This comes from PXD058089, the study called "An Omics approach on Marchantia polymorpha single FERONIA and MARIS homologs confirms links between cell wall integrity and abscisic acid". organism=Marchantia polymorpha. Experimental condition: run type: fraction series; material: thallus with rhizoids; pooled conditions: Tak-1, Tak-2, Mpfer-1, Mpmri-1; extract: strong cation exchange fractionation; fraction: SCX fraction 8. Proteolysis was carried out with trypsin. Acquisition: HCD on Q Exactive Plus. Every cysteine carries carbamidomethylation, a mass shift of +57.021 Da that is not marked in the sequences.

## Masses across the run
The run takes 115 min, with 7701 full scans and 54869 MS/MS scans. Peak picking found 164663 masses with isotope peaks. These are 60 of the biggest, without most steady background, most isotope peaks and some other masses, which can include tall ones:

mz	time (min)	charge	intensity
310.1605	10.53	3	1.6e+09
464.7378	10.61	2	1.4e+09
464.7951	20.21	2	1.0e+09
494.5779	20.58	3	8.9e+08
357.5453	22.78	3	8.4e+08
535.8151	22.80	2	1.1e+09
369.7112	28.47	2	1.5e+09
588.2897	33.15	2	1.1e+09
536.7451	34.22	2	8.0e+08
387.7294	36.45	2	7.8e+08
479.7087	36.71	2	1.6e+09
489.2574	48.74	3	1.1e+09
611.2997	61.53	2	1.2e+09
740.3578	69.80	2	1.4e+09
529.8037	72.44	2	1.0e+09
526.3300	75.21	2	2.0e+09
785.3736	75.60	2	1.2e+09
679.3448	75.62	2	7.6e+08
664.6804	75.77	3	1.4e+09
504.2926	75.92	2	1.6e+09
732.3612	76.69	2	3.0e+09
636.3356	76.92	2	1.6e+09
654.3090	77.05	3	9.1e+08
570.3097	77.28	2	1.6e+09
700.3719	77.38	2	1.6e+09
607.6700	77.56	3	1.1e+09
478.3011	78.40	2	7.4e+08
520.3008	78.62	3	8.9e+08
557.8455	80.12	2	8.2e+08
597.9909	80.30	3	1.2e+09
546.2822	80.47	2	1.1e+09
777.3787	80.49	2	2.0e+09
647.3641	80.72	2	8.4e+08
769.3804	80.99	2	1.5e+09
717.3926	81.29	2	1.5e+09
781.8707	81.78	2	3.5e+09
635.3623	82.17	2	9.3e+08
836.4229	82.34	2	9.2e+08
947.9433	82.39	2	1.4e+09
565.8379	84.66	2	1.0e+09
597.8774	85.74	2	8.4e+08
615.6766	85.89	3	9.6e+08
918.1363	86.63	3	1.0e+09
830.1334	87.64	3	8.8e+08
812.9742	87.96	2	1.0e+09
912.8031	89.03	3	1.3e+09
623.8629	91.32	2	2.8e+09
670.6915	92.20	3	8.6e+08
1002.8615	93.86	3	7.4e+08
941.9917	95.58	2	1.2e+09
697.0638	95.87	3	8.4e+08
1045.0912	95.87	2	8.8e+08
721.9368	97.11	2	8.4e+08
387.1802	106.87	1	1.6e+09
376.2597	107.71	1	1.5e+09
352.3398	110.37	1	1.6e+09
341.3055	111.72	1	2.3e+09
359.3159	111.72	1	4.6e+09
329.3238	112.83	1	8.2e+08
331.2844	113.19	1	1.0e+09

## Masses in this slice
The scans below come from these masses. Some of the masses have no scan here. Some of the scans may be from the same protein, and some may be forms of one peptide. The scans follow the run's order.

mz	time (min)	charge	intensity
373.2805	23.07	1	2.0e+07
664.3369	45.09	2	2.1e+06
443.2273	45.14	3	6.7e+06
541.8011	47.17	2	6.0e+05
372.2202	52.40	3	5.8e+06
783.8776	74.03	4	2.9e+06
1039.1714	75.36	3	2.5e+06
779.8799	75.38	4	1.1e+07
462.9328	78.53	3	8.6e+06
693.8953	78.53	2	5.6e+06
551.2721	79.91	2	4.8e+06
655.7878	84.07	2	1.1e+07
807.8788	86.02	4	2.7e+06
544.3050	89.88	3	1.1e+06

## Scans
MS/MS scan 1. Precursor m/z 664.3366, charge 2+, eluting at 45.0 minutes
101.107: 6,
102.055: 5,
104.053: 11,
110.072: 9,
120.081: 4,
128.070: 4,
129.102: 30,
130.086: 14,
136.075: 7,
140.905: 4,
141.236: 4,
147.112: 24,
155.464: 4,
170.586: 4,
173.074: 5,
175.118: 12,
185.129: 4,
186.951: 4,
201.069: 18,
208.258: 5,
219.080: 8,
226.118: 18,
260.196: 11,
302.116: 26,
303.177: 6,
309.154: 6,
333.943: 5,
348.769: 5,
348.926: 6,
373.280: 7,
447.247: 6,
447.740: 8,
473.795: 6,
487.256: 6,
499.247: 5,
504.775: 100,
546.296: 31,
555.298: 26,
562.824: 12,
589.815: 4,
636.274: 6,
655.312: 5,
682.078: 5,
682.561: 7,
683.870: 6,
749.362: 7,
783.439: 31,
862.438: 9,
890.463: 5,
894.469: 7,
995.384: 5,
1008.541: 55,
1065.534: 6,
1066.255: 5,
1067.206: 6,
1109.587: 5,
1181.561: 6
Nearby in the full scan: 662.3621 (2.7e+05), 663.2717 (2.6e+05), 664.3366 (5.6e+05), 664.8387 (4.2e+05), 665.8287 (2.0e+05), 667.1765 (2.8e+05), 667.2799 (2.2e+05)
Peak identities:
* 101.107 = Imm-K
* 104.053 = Imm-M
* 110.072 = Imm-H
* 129.102 = y(1)-H2O
* 130.086 = y(1)-NH3
* 147.112 = y(1)
* 201.069 = b(2)-H2O
* 219.080 = b(2)
* 226.118 = internal PQ
* 260.196 = y(2)
* 302.116 = b(3)-H2O
* 373.280 = y(3)
* 447.247 = y(8)-H2O++
* 447.740 = y(8)-NH3++
* 504.775 = y(9)++
* 546.296 = y(10)-H2O++
* 555.298 = y(10)++
* 589.815 = y(11)-H2O++
* 636.274 = internal PQSAHD
* 783.439 = y(7)
* 894.469 = y(8)-NH3
* 1008.541 = y(9)
* 1109.587 = y(10)
* 1181.561 = b(11)
Plausible peptides:
- MSTPQSAHDILK (0.99)
Protein: Phosphatidylserine decarboxylase proenzyme 2 (PSD2, A0A2R6WR80)

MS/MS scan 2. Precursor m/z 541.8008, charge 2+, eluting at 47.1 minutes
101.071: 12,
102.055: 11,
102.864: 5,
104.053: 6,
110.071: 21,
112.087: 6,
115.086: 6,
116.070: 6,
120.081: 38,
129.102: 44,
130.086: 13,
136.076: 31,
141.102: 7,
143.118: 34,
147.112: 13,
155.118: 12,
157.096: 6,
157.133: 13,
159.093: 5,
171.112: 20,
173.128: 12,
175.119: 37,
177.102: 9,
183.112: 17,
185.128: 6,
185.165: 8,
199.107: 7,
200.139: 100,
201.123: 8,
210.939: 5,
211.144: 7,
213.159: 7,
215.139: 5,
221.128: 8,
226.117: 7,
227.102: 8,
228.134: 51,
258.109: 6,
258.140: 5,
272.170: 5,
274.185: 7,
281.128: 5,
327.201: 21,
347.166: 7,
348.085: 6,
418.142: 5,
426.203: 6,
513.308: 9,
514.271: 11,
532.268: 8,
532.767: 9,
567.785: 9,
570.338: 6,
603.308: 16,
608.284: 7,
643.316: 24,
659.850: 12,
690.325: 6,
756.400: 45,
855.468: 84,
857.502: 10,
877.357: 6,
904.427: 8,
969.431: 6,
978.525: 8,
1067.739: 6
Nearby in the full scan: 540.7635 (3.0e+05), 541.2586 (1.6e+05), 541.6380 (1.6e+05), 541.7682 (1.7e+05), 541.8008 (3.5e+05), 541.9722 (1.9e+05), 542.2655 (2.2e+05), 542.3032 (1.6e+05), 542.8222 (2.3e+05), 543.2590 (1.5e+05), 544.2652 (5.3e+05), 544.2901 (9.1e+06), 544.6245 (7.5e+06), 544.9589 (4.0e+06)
Peak identities:
* 102.055 = Imm-E
* 112.087 = Imm-R-NH3
* 175.119 = y(1)
* 200.139 = a(2)
* 228.134 = b(2)
* 272.170 = y(2)
* 327.201 = b(3)
* 426.203 = y(4)-NH3
* 514.271 = y(5)
* 643.316 = y(6)
* 756.400 = y(7)
* 855.468 = y(8)
Plausible peptides:
- NIVLEANGPR (0.99)
Protein: Phosphatidylserine decarboxylase proenzyme 2 (PSD2, A0A2R6WR80)

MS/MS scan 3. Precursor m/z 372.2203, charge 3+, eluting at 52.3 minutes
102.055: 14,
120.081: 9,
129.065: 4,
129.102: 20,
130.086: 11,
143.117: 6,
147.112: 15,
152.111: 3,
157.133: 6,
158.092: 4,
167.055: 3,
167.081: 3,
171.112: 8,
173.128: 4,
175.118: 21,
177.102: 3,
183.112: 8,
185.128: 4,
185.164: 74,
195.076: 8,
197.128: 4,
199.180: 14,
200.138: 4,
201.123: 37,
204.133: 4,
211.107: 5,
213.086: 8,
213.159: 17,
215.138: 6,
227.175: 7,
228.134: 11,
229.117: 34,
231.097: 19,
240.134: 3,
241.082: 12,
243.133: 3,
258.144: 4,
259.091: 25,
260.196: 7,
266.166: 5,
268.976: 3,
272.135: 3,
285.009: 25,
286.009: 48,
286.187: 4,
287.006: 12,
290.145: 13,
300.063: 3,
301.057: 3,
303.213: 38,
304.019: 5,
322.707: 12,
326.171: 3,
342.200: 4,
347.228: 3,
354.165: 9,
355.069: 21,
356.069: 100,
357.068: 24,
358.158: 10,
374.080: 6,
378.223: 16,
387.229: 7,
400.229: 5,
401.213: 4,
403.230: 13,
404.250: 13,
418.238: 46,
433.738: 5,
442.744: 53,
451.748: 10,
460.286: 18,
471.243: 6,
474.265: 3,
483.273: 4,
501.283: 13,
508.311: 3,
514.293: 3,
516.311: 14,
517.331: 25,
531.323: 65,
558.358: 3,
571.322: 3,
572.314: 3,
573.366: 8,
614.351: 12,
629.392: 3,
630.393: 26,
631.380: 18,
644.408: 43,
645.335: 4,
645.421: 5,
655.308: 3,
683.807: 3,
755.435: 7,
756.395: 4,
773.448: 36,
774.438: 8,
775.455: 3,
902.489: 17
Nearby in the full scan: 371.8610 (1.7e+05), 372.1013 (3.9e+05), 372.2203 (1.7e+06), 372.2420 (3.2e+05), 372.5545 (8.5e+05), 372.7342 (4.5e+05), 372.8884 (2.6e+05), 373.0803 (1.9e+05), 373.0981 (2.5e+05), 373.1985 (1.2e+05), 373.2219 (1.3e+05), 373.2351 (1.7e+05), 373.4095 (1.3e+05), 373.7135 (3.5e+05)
Peak identities:
* 102.055 = Imm-E
* 129.102 = y(1)-H2O
* 130.086 = y(1)-NH3
* 147.112 = y(1)
* 152.111 = y(2)++
* 185.164 = a(2)
* 213.159 = b(2)
* 266.166 = y(4)++
* 286.187 = y(2)-NH3
* 303.213 = y(2)
* 322.707 = y(5)++
* 342.200 = b(3)
* 358.158 = internal VEE
* 378.223 = y(6)-H2O++
* 387.229 = y(6)++
* 400.229 = y(3)-H2O
* 401.213 = y(3)-NH3
* 418.238 = y(3)
* 442.744 = y(7)-H2O++
* 451.748 = y(7)++
* 471.243 = b(4)
* 501.283 = y(8)++
* 514.293 = y(4)-NH3
* 531.323 = y(4)
* 644.408 = y(5)
* 755.435 = y(6)-H2O
* 773.448 = y(6)
* 902.489 = y(7)
Plausible peptides:
- LVEELIDRK (0.99)
Protein: Phosphatidylserine decarboxylase proenzyme 2 (PSD2, A0A2R6WR80)

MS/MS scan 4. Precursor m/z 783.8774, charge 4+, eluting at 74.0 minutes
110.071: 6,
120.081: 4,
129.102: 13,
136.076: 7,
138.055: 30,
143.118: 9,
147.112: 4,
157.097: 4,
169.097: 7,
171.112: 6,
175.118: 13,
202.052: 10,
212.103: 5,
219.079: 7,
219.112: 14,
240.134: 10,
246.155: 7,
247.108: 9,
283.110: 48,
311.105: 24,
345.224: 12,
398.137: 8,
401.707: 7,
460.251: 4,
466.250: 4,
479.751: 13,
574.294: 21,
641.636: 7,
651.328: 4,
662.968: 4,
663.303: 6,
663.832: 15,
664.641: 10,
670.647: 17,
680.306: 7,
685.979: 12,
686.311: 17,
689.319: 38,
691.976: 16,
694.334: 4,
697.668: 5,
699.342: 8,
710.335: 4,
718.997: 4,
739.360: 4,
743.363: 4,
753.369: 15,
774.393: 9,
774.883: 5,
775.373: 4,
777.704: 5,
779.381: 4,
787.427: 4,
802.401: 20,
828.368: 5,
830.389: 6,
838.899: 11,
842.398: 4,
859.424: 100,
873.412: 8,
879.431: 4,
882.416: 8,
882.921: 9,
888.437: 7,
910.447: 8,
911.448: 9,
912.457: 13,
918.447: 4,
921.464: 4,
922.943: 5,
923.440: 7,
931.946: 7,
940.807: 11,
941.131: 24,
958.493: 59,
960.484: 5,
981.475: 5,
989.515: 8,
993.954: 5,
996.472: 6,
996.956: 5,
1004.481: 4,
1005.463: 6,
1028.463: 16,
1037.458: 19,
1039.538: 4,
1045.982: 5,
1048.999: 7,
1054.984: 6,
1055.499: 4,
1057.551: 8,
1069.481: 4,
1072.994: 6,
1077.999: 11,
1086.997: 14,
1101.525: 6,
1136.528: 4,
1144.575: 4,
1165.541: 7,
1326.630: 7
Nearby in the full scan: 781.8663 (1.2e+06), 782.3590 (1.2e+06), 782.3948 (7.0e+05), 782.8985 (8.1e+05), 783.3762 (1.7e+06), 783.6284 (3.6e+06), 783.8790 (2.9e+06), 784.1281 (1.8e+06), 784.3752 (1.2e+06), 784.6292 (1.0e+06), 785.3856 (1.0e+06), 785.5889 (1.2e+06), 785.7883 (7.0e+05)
Peak identities:
* 110.071 = Imm-H
* 129.102 = internal VG-CO
* 136.076 = Imm-Y
* 143.118 = internal GL-CO
* 157.097 = internal VG
* 171.112 = internal GL
* 175.118 = y(1)
* 246.155 = y(2)
* 247.108 = b(2)-CH4SO
* 283.110 = a(2)
* 311.105 = b(2)
* 345.224 = y(3)
* 398.137 = b(3)
* 401.707 = y(7)++
* 460.251 = y(4)
* 479.751 = y(9)++
* 574.294 = y(5)
* 662.968 = b(17)+++
* 663.303 = b(17)+++ isotope
* 689.319 = y(6)
* 691.976 = b(18)+++
* 694.334 = y(13)++
* 802.401 = y(7)
* 842.398 = y(8)-NH3
* 859.424 = y(8)
* 912.457 = y(17)-NH3++
* 940.807 = y(26)+++
* 958.493 = y(9)
* 989.515 = y(18)++
* 993.954 = b(17)++
* 1028.463 = b(18)-H2O++
* 1037.458 = b(18)++
* 1039.538 = y(10)-H2O
* 1057.551 = y(10)
* 1077.999 = b(19)-H2O++
* 1086.997 = b(19)++
* 1136.528 = b(20)++
Plausible peptides:
- M[Oxidation]YSAEVNDQVHRPSIQDSVVGLDNDVAR as its M+2 isotope (0.99)
Protein: Phosphatidylserine decarboxylase proenzyme 2 (PSD2, A0A2R6WR80)

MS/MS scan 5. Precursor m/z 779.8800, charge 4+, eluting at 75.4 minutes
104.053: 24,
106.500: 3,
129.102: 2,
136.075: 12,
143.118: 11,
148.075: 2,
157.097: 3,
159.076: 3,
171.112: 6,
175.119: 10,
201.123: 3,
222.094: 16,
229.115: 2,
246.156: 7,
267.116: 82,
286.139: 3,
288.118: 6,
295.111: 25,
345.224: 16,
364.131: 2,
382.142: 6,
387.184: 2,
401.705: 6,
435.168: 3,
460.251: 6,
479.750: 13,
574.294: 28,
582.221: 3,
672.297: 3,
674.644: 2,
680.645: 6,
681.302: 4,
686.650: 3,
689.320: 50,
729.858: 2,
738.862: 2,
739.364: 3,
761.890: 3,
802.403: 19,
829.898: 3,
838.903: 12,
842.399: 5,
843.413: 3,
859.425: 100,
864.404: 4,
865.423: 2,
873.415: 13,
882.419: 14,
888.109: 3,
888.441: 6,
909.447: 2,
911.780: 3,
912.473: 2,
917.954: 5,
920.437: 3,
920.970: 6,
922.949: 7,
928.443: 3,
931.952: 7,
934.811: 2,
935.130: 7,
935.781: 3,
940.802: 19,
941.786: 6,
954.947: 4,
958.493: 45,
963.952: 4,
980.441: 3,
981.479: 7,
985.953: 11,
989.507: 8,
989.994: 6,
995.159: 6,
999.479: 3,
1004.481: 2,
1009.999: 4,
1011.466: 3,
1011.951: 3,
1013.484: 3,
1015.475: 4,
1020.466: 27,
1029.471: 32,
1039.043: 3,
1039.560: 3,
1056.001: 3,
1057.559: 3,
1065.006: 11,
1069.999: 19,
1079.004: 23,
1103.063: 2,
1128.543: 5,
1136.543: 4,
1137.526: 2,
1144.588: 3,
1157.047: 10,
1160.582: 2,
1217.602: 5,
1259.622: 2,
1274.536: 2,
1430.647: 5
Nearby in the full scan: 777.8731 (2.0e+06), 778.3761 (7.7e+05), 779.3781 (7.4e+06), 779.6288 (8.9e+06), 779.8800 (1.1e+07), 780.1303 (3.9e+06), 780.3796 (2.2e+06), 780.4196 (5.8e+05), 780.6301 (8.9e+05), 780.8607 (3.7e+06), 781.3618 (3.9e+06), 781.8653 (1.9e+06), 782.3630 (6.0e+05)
Peak identities:
* 104.053 = Imm-M
* 129.102 = internal VG-CO
* 136.075 = Imm-Y
* 143.118 = internal GL-CO
* 157.097 = internal VG
* 159.076 = internal SA
* 171.112 = internal GL
* 175.119 = y(1)
* 201.123 = internal SI
* 246.156 = y(2)
* 267.116 = a(2)
* 286.139 = internal GLD
* 288.118 = internal SAE
* 295.111 = b(2)
* 345.224 = y(3)
* 364.131 = b(3)-H2O
* 382.142 = b(3)
* 387.184 = internal SAEV
* 401.705 = y(7)++
* 435.168 = b(4)-H2O
* 460.251 = y(4)
* 479.750 = y(9)++
* 574.294 = y(5)
* 582.221 = b(5)
* 672.297 = y(6)-NH3
* 686.650 = b(18)+++
* 689.320 = y(6)
* 802.403 = y(7)
* 842.399 = y(8)-NH3
* 859.425 = y(8)
* 864.404 = b(15)++
* 888.109 = y(24)+++
* 888.441 = y(24)+++ isotope
* 911.780 = y(25)+++
* 912.473 = y(17)-NH3++
* 920.970 = y(17)++
* 928.443 = b(16)++
* 940.802 = y(26)+++
* 958.493 = y(9)
* 985.953 = b(17)++
* 989.507 = y(18)++
* 995.159 = y(27)+++
* 1020.466 = b(18)-H2O++
* 1029.471 = b(18)++
* 1039.043 = y(19)++
* 1039.560 = y(10)-H2O
* 1057.559 = y(10)
* 1069.999 = b(19)-H2O++
* 1079.004 = b(19)++
* 1103.063 = y(20)++
* 1128.543 = b(20)++
* 1144.588 = y(11)
* 1157.047 = b(21)++
* 1160.582 = y(21)++
* 1217.602 = y(22)++
* 1259.622 = y(12)
* 1274.536 = b(11)
* 1430.647 = b(12)
Plausible peptides:
- MYSAEVNDQVHRPSIQDSVVGLDNDVAR as its M+2 isotope (0.99)
Protein: Phosphatidylserine decarboxylase proenzyme 2 (PSD2, A0A2R6WR80)

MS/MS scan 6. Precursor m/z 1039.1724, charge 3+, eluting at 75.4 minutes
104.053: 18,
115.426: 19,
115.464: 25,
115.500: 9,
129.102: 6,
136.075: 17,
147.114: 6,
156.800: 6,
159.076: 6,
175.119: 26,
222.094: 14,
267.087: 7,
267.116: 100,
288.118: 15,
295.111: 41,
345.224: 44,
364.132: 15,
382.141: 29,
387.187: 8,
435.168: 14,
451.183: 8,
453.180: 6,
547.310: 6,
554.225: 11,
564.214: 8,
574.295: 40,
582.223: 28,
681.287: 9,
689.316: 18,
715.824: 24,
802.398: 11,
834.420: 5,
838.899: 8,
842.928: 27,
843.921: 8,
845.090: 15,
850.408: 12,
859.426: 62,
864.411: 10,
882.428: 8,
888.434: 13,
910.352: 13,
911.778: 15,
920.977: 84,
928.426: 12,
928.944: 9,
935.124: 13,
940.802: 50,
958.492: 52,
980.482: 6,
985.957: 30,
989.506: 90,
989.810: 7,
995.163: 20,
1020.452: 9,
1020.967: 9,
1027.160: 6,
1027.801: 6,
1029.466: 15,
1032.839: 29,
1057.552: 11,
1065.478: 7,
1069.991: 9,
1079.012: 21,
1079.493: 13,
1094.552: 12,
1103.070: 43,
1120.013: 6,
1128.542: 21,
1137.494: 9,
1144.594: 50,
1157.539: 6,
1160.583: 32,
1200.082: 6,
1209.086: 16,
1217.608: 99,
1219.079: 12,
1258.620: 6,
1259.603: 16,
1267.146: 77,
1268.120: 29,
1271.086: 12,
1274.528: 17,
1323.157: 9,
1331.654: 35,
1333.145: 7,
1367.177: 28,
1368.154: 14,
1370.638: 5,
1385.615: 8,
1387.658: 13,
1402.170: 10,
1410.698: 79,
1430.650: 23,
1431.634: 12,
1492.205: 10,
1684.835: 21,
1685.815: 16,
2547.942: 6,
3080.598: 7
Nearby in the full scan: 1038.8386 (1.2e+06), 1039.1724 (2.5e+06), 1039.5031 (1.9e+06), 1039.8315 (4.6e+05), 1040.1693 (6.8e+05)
Peak identities:
* 104.053 = Imm-M
* 136.075 = Imm-Y
* 159.076 = internal SA
* 175.119 = y(1)
* 267.116 = a(2)
* 288.118 = internal SAE
* 295.111 = b(2)
* 345.224 = y(3)
* 364.132 = b(3)-H2O
* 382.141 = b(3)
* 387.187 = internal SAEV
* 435.168 = b(4)-H2O
* 451.183 = internal YSAE
* 453.180 = b(4)
* 554.225 = a(5)
* 564.214 = b(5)-H2O
* 574.295 = y(5)
* 582.223 = b(5)
* 681.287 = b(6)
* 689.316 = y(6)
* 715.824 = b(12)++
* 802.398 = y(7)
* 834.420 = y(16)-NH3++
* 842.928 = y(16)++
* 859.426 = y(8)
* 864.411 = b(15)++
* 910.352 = b(8)
* 920.977 = y(17)++
* 928.426 = b(16)++
* 940.802 = y(26)+++
* 958.492 = y(9)
* 985.957 = b(17)++
* 989.506 = y(18)++
* 1020.452 = b(18)-H2O++
* 1020.967 = b(18)-NH3++
* 1029.466 = b(18)++
* 1032.839 = p-H2O+++
* 1057.552 = y(10)
* 1069.991 = b(19)-H2O++
* 1079.012 = b(19)++
* 1094.552 = y(20)-NH3++
* 1103.070 = y(20)++
* 1120.013 = b(20)-NH3++
* 1128.542 = b(20)++
* 1137.494 = b(10)
* 1144.594 = y(11)
* 1160.583 = y(21)++
* 1209.086 = y(22)-NH3++
* 1217.608 = y(22)++
* 1258.620 = y(23)-NH3++
* 1259.603 = y(12)
* 1267.146 = y(23)++
* 1271.086 = b(23)++
* 1274.528 = b(11)
* 1323.157 = y(24)-NH3++
* 1331.654 = y(24)++
* 1367.177 = y(25)++
* 1370.638 = y(13)-NH3
* 1385.615 = b(25)++
* 1387.658 = y(13)
* 1402.170 = y(26)-NH3++
* 1410.698 = y(26)++
* 1430.650 = b(12)
* 1492.205 = y(27)++
* 1684.835 = y(16)
Plausible peptides:
- MYSAEVNDQVHRPSIQDSVVGLDNDVAR as its M+1 isotope (0.99)
Protein: Phosphatidylserine decarboxylase proenzyme 2 (PSD2, A0A2R6WR80)

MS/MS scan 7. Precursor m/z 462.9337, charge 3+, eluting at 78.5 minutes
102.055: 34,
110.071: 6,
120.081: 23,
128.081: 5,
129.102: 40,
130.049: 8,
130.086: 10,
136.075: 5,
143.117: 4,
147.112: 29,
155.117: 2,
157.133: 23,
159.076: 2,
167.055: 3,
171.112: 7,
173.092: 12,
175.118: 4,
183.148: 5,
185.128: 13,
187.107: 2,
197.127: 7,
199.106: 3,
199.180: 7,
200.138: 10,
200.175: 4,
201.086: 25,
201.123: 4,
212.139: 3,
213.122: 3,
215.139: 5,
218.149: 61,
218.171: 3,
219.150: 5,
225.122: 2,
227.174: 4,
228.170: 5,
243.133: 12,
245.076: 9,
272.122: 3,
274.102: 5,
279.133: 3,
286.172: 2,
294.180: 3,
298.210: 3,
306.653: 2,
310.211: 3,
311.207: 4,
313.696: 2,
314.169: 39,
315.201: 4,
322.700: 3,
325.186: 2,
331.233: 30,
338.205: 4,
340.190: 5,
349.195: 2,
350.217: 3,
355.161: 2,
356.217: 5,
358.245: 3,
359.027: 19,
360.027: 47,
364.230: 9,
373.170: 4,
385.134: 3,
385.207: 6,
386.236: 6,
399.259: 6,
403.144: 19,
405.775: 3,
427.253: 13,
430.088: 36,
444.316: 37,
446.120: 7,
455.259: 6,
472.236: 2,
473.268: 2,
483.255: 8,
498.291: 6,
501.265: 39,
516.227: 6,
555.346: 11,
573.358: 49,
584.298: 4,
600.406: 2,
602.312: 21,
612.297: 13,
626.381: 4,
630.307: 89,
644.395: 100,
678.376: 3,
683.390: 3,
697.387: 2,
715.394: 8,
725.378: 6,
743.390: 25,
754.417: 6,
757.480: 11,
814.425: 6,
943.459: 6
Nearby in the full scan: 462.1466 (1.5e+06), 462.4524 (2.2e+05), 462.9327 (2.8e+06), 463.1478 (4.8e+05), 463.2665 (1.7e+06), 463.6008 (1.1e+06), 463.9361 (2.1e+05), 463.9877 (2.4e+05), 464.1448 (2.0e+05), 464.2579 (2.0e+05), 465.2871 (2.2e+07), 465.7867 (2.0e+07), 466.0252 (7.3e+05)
Peak identities:
* 102.055 = Imm-E
* 129.102 = y(1)-H2O
* 130.086 = y(1)-NH3
* 147.112 = y(1)
* 157.133 = internal LA-CO
* 159.076 = internal SA
* 173.092 = internal AE-CO
* 185.128 = internal LA
* 187.107 = internal VS
* 199.180 = internal LI-CO
* 200.138 = y(2)-H2O
* 200.175 = a(2)
* 201.086 = internal AE
* 201.123 = y(2)-NH3
* 215.139 = internal EL-CO
* 218.149 = y(2)
* 219.150 = y(2) isotope
* 225.122 = internal EL-H2O
* 227.174 = internal LI
* 228.170 = b(2)
* 243.133 = internal EL
* 245.076 = internal DE
* 274.102 = internal SAD
* 298.210 = internal LIA
* 306.653 = b(6)-H2O++
* 313.696 = y(6)-H2O++
* 314.169 = internal ELA
* 315.201 = b(3)
* 322.700 = y(6)++
* 331.233 = y(3)
* 338.205 = internal ELI-H2O
* 356.217 = internal ELI
* 358.245 = a(4)
* 373.170 = internal VSAD
* 386.236 = b(4)
* 403.144 = internal SADE
* 427.253 = internal LAEL
* 444.316 = y(4)
* 472.236 = b(9)++
* 473.268 = a(5)
* 483.255 = b(5)-H2O
* 501.265 = b(5)
* 555.346 = y(5)-H2O
* 573.358 = y(5)
* 602.312 = a(6)
* 612.297 = b(6)-H2O
* 626.381 = y(6)-H2O
* 630.307 = b(6)
* 644.395 = y(6)
* 715.394 = a(7)
* 725.378 = b(7)-H2O
* 743.390 = b(7)
* 757.480 = y(7)
* 814.425 = b(8)
Plausible peptides:
- KVSADELAELIAK (0.99)
Protein: Phosphatidylserine decarboxylase proenzyme 2 (PSD2, A0A2R6WR80)

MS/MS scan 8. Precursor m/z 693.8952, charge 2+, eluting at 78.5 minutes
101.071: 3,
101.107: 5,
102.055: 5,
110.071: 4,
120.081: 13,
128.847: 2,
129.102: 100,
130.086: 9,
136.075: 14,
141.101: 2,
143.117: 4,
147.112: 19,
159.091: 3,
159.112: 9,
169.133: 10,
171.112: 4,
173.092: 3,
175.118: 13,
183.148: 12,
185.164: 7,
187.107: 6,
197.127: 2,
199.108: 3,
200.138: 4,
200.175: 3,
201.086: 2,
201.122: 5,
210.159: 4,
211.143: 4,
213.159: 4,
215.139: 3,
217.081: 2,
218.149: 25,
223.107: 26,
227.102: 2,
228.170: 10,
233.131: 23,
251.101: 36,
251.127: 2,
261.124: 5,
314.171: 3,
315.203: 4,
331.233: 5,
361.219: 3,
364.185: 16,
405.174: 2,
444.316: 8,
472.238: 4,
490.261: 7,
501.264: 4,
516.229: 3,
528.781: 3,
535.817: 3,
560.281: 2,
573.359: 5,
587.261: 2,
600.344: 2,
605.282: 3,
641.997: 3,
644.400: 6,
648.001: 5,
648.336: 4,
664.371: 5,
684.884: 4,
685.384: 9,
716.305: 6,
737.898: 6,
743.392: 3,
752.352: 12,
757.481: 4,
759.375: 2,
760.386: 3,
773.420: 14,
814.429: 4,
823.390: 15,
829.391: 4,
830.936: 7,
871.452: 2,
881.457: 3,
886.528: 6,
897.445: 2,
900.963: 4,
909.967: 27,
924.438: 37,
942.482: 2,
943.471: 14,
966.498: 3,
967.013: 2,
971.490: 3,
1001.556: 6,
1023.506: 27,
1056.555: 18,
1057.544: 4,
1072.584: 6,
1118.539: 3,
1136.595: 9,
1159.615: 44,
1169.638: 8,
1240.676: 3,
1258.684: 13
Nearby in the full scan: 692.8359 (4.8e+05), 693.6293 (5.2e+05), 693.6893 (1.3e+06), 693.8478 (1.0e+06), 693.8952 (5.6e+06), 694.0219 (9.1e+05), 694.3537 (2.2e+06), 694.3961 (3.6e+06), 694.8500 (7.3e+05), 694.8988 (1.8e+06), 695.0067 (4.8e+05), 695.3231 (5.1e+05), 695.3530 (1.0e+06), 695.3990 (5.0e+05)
Same neutral mass as scan 7, at another charge and at about the same time. Shared peaks include scan 7's b(9)++, y(1), y(2), y(3), y(4), y(5), y(6) and y(7).
Peak identities:
* 101.107 = a(1)
* 102.055 = Imm-E
* 129.102 = y(1)-H2O
* 130.086 = y(1)-NH3
* 147.112 = y(1)
* 200.138 = y(2)-H2O
* 200.175 = a(2)
* 201.122 = y(2)-NH3
* 210.159 = b(2)-H2O
* 211.143 = b(2)-NH3
* 218.149 = y(2)
* 228.170 = b(2)
* 314.171 = internal ELA
* 315.203 = b(3)
* 331.233 = y(3)
* 444.316 = y(4)
* 472.238 = b(9)++
* 501.264 = b(5)
* 528.781 = b(10)++
* 573.359 = y(5)
* 644.400 = y(6)
* 684.884 = p-H2O++
* 685.384 = p-NH3++
* 743.392 = b(7)
* 757.481 = y(7)
* 814.429 = b(8)
* 886.528 = y(8)
* 943.471 = b(9)
* 1001.556 = y(9)
* 1056.555 = b(10)
* 1072.584 = y(10)
* 1159.615 = y(11)
* 1169.638 = b(11)
* 1240.676 = b(12)
* 1258.684 = y(12)
Plausible peptides:
- KVSADELAELIAK (0.99)
Protein: Phosphatidylserine decarboxylase proenzyme 2 (PSD2, A0A2R6WR80)

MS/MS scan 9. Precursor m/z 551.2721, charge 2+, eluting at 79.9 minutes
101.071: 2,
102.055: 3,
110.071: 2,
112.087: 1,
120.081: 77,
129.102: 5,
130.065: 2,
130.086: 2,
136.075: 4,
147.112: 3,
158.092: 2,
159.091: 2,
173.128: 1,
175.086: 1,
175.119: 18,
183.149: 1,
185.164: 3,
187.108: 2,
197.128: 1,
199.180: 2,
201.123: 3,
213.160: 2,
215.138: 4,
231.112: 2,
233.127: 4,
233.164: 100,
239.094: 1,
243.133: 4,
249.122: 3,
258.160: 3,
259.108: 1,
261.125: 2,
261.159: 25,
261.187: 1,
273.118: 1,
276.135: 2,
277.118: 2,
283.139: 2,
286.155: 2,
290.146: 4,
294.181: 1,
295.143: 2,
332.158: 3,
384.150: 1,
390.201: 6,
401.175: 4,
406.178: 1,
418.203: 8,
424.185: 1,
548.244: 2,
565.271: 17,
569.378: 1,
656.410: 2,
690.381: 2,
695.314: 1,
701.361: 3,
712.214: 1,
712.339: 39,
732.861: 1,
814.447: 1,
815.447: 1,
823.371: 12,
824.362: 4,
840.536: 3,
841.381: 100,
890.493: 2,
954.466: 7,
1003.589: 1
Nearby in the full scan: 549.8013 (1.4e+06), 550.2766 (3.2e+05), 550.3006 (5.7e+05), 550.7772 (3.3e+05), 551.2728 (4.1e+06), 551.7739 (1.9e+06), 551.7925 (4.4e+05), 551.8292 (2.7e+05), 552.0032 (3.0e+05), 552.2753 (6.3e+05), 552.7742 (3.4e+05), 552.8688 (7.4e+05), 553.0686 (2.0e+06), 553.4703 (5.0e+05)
Peak identities:
* 101.071 = Imm-Q
* 102.055 = Imm-E
* 112.087 = Imm-R-NH3
* 120.081 = Imm-F
* 158.092 = y(1)-NH3
* 175.119 = y(1)
* 215.138 = internal IE-CO
* 233.164 = a(2)
* 243.133 = internal IE
* 249.122 = internal EF-CO
* 259.108 = internal EF-H2O
* 261.159 = b(2)
* 273.118 = y(2)-NH3
* 276.135 = internal FQ
* 277.118 = internal EF
* 283.139 = y(4)++
* 290.146 = y(2)
* 295.143 = internal FF
* 390.201 = b(3)
* 401.175 = y(3)-NH3
* 406.178 = internal EFF-H2O
* 418.203 = y(3)
* 424.185 = internal EFF
* 548.244 = y(4)-NH3
* 565.271 = y(4)
* 695.314 = y(5)-NH3
* 712.339 = y(5)
* 823.371 = y(6)-H2O
* 824.362 = y(6)-NH3
* 841.381 = y(6)
* 954.466 = y(7)
Plausible peptides:
- FIEFFQDR (0.99)
Protein: Phosphatidylserine decarboxylase proenzyme 2 (PSD2, A0A2R6WR80)

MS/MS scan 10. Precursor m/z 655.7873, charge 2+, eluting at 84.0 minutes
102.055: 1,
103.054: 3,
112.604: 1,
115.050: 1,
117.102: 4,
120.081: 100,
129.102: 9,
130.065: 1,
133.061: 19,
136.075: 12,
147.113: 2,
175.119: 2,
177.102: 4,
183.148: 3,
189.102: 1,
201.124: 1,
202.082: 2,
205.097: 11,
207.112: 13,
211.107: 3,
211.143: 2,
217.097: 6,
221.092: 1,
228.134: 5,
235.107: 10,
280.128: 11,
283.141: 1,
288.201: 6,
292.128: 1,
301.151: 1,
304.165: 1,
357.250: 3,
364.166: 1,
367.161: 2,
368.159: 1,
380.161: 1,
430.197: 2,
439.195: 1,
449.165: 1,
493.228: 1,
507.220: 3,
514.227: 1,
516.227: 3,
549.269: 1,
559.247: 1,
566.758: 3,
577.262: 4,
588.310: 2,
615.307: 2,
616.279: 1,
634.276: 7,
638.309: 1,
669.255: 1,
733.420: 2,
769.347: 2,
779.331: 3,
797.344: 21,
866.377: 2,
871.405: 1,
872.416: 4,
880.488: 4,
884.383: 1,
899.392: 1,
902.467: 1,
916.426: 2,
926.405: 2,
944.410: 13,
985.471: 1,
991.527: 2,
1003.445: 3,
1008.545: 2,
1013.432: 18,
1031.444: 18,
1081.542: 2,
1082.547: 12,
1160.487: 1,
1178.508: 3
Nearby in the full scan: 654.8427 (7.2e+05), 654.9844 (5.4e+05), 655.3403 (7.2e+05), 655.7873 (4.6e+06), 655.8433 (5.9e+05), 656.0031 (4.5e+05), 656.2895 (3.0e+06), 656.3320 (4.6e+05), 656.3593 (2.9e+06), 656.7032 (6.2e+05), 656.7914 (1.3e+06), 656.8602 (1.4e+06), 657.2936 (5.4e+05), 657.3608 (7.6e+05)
Peak identities:
* 102.055 = Imm-E
* 115.050 = y(2)-H2O
* 120.081 = Imm-F
* 133.061 = y(2)
* 136.075 = Imm-Y
* 177.102 = internal FG-CO
* 205.097 = internal FG
* 207.112 = internal FS-CO
* 217.097 = internal FS-H2O
* 221.092 = internal GY
* 235.107 = internal FS
* 280.128 = y(3)
* 283.141 = b(3)-H2O
* 292.128 = internal SFG
* 301.151 = b(3)
* 367.161 = y(4)
* 368.159 = internal FGY
* 430.197 = b(4)
* 439.195 = internal FSFG
* 449.165 = internal GDEF
* 507.220 = b(9)-H2O++
* 514.227 = y(5)
* 516.227 = b(9)++
* 549.269 = a(5)
* 559.247 = b(5)-H2O
* 577.262 = b(5)
* 616.279 = b(6)-H2O
* 634.276 = b(6)
* 769.347 = a(7)
* 779.331 = b(7)-H2O
* 797.344 = b(7)
* 926.405 = b(8)-H2O
* 944.410 = b(8)
* 1003.445 = a(9)
* 1013.432 = b(9)-H2O
* 1031.444 = b(9)
* 1160.487 = b(10)-H2O
* 1178.508 = b(10)
Plausible peptides:
- KGDEFGYFSFGG (0.99)
Protein: Phosphatidylserine decarboxylase proenzyme 2 (PSD2, A0A2R6WR80)

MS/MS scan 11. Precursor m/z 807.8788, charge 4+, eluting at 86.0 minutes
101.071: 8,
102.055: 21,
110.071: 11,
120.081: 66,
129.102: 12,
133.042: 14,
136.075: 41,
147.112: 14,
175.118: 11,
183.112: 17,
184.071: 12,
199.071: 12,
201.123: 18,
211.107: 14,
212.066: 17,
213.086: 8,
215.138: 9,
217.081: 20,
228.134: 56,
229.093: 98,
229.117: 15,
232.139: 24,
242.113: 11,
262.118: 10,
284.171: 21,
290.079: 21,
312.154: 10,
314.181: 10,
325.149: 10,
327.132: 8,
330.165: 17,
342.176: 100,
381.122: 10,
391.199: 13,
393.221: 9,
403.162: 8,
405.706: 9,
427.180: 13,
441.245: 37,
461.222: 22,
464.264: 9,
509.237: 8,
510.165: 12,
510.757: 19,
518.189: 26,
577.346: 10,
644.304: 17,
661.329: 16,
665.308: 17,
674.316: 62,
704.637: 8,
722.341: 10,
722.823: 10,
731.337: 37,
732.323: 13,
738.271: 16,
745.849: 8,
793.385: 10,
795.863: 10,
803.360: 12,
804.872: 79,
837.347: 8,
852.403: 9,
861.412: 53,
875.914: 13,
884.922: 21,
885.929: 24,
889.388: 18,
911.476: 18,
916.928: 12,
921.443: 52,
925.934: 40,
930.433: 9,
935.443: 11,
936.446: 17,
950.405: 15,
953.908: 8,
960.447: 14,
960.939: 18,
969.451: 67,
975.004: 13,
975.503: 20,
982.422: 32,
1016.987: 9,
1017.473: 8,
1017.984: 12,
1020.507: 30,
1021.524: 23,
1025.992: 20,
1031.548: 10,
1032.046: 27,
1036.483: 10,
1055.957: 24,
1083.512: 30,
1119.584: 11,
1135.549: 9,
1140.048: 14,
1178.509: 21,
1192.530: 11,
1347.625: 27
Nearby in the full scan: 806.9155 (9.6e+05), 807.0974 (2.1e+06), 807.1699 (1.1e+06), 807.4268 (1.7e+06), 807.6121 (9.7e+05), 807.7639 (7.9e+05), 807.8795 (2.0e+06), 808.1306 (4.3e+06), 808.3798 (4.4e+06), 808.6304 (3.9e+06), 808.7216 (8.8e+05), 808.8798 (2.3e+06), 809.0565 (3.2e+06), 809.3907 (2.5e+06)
Peak identities:
* 102.055 = Imm-E
* 110.071 = Imm-H
* 120.081 = Imm-F
* 129.102 = y(1)-H2O
* 133.042 = Imm-C(cam)
* 136.075 = Imm-Y
* 147.112 = y(1)
* 183.112 = internal LS-H2O
* 199.071 = internal SE-H2O
* 201.123 = internal LS
* 212.066 = b(2)-NH3
* 213.086 = internal PD
* 217.081 = internal SE
* 228.134 = internal NL
* 229.093 = b(2)
* 229.117 = internal LD
* 262.118 = internal FN
* 284.171 = y(2)
* 290.079 = internal CE
* 312.154 = internal PDV
* 314.181 = a(3)
* 325.149 = b(3)-NH3
* 327.132 = internal NPD
* 330.165 = internal LSE
* 342.176 = b(3)
* 381.122 = internal GYC
* 403.162 = internal CEL
* 427.180 = internal PDVD
* 441.245 = b(4)
* 510.165 = internal GYCE
* 518.189 = internal CELD
* 644.304 = b(6)-NH3
* 661.329 = b(6)
* 665.308 = y(11)-H2O++
* 674.316 = y(11)++
* 722.823 = y(12)-NH3++
* 731.337 = y(12)++
* 795.863 = y(13)-H2O++
* 804.872 = y(13)++
* 852.403 = y(14)-H2O++
* 861.412 = y(14)++
* 916.928 = y(15)-H2O++
* 921.443 = y(7)
* 925.934 = y(15)++
* 950.405 = b(8)
* 960.447 = y(16)-H2O++
* 960.939 = y(16)-NH3++
* 969.451 = y(16)++
* 1016.987 = y(17)-H2O++
* 1017.473 = y(17)-NH3++
* 1025.992 = y(17)++
* 1036.483 = y(8)
* 1083.512 = y(18)++
* 1135.549 = y(9)
* 1140.048 = y(19)++
* 1178.509 = b(10)
* 1347.625 = y(11)
Plausible peptides:
- NNLVGYCELDLSEIFNPDVDHNKEEHK (0.99)
Protein: Phosphatidylserine decarboxylase proenzyme 2 (PSD2, A0A2R6WR80)

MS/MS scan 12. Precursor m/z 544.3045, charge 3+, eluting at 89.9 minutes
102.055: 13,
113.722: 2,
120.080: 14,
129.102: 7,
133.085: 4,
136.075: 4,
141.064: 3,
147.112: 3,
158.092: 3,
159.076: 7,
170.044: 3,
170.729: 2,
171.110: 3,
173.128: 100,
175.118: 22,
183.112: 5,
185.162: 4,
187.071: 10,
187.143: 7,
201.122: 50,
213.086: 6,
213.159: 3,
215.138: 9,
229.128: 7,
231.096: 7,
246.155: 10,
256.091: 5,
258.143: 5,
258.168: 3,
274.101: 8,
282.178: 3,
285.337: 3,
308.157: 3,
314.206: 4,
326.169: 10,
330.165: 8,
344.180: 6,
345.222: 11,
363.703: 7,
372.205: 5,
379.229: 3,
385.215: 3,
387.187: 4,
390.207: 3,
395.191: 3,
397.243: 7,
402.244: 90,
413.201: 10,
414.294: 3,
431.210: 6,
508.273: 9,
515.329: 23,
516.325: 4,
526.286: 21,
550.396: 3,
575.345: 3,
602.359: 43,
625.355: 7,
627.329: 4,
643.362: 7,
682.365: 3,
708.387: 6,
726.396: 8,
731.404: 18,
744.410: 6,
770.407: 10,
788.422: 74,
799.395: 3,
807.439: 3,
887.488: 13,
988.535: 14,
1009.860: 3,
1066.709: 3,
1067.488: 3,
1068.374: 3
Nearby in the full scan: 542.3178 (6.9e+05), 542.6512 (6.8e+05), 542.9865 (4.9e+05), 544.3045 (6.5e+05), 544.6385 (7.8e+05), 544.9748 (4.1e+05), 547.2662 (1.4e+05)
Peak identities:
* 102.055 = Imm-E
* 158.092 = y(1)-NH3
* 159.076 = internal GE-CO
* 171.110 = internal LG
* 173.128 = a(2)
* 175.118 = y(1)
* 183.112 = b(2)-H2O
* 185.162 = internal LV-CO
* 187.071 = internal GE
* 187.143 = internal TL-CO
* 201.122 = b(2)
* 213.086 = internal ET-H2O
* 213.159 = internal LV
* 215.138 = internal TL
* 229.128 = y(2)-NH3
* 231.096 = internal ET
* 246.155 = y(2)
* 256.091 = internal GES-H2O
* 258.143 = internal TVG
* 258.168 = y(5)++
* 274.101 = internal GES
* 314.206 = internal TLV
* 326.169 = internal LET-H2O
* 330.165 = b(3)
* 344.180 = internal LET
* 345.222 = y(3)
* 385.215 = y(4)-NH3
* 387.187 = internal TVGE
* 402.244 = y(4)
* 413.201 = b(4)-H2O
* 431.210 = b(4)
* 515.329 = y(5)
* 526.286 = b(5)-H2O
* 602.359 = y(6)
* 625.355 = b(6)-H2O
* 643.362 = b(6)
* 726.396 = b(7)-H2O
* 731.404 = y(7)
* 744.410 = b(7)
* 770.407 = y(8)-H2O
* 788.422 = y(8)
* 887.488 = y(9)
* 988.535 = y(10)
Plausible peptides:
- SLETLVTVGESLGVAR (0.99)
Protein: Phosphatidylserine decarboxylase proenzyme 2 (PSD2, A0A2R6WR80)

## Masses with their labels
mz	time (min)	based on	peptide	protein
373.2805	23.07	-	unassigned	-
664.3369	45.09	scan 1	MSTPQSAHDILK	PSD2
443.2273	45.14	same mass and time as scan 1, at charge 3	MSTPQSAHDILK	PSD2
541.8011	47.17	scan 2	NIVLEANGPR	PSD2
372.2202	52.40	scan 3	LVEELIDRK	PSD2
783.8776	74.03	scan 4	M[Oxidation]YSAEVNDQVHRPSIQDSVVGLDNDVAR as its M+2 isotope	PSD2
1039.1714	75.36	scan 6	MYSAEVNDQVHRPSIQDSVVGLDNDVAR as its M+1 isotope	PSD2
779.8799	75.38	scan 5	MYSAEVNDQVHRPSIQDSVVGLDNDVAR as its M+2 isotope	PSD2
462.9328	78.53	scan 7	KVSADELAELIAK	PSD2
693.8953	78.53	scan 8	KVSADELAELIAK	PSD2
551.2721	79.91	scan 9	FIEFFQDR	PSD2
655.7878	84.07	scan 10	KGDEFGYFSFGG	PSD2
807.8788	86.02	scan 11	NNLVGYCELDLSEIFNPDVDHNKEEHK	PSD2
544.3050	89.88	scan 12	SLETLVTVGESLGVAR	PSD2

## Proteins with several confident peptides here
- Scans 1, 2, 3, 4, 5, 6, 7, 8, 9, 10, 11 and 12: 9 peptides of Phosphatidylserine decarboxylase proenzyme 2 (PSD2, A0A2R6WR80). These scans cover residues 112-121, 136-162, 243-255, 349-357, 394-413, 590-601 and 626-669 of its 698 residues.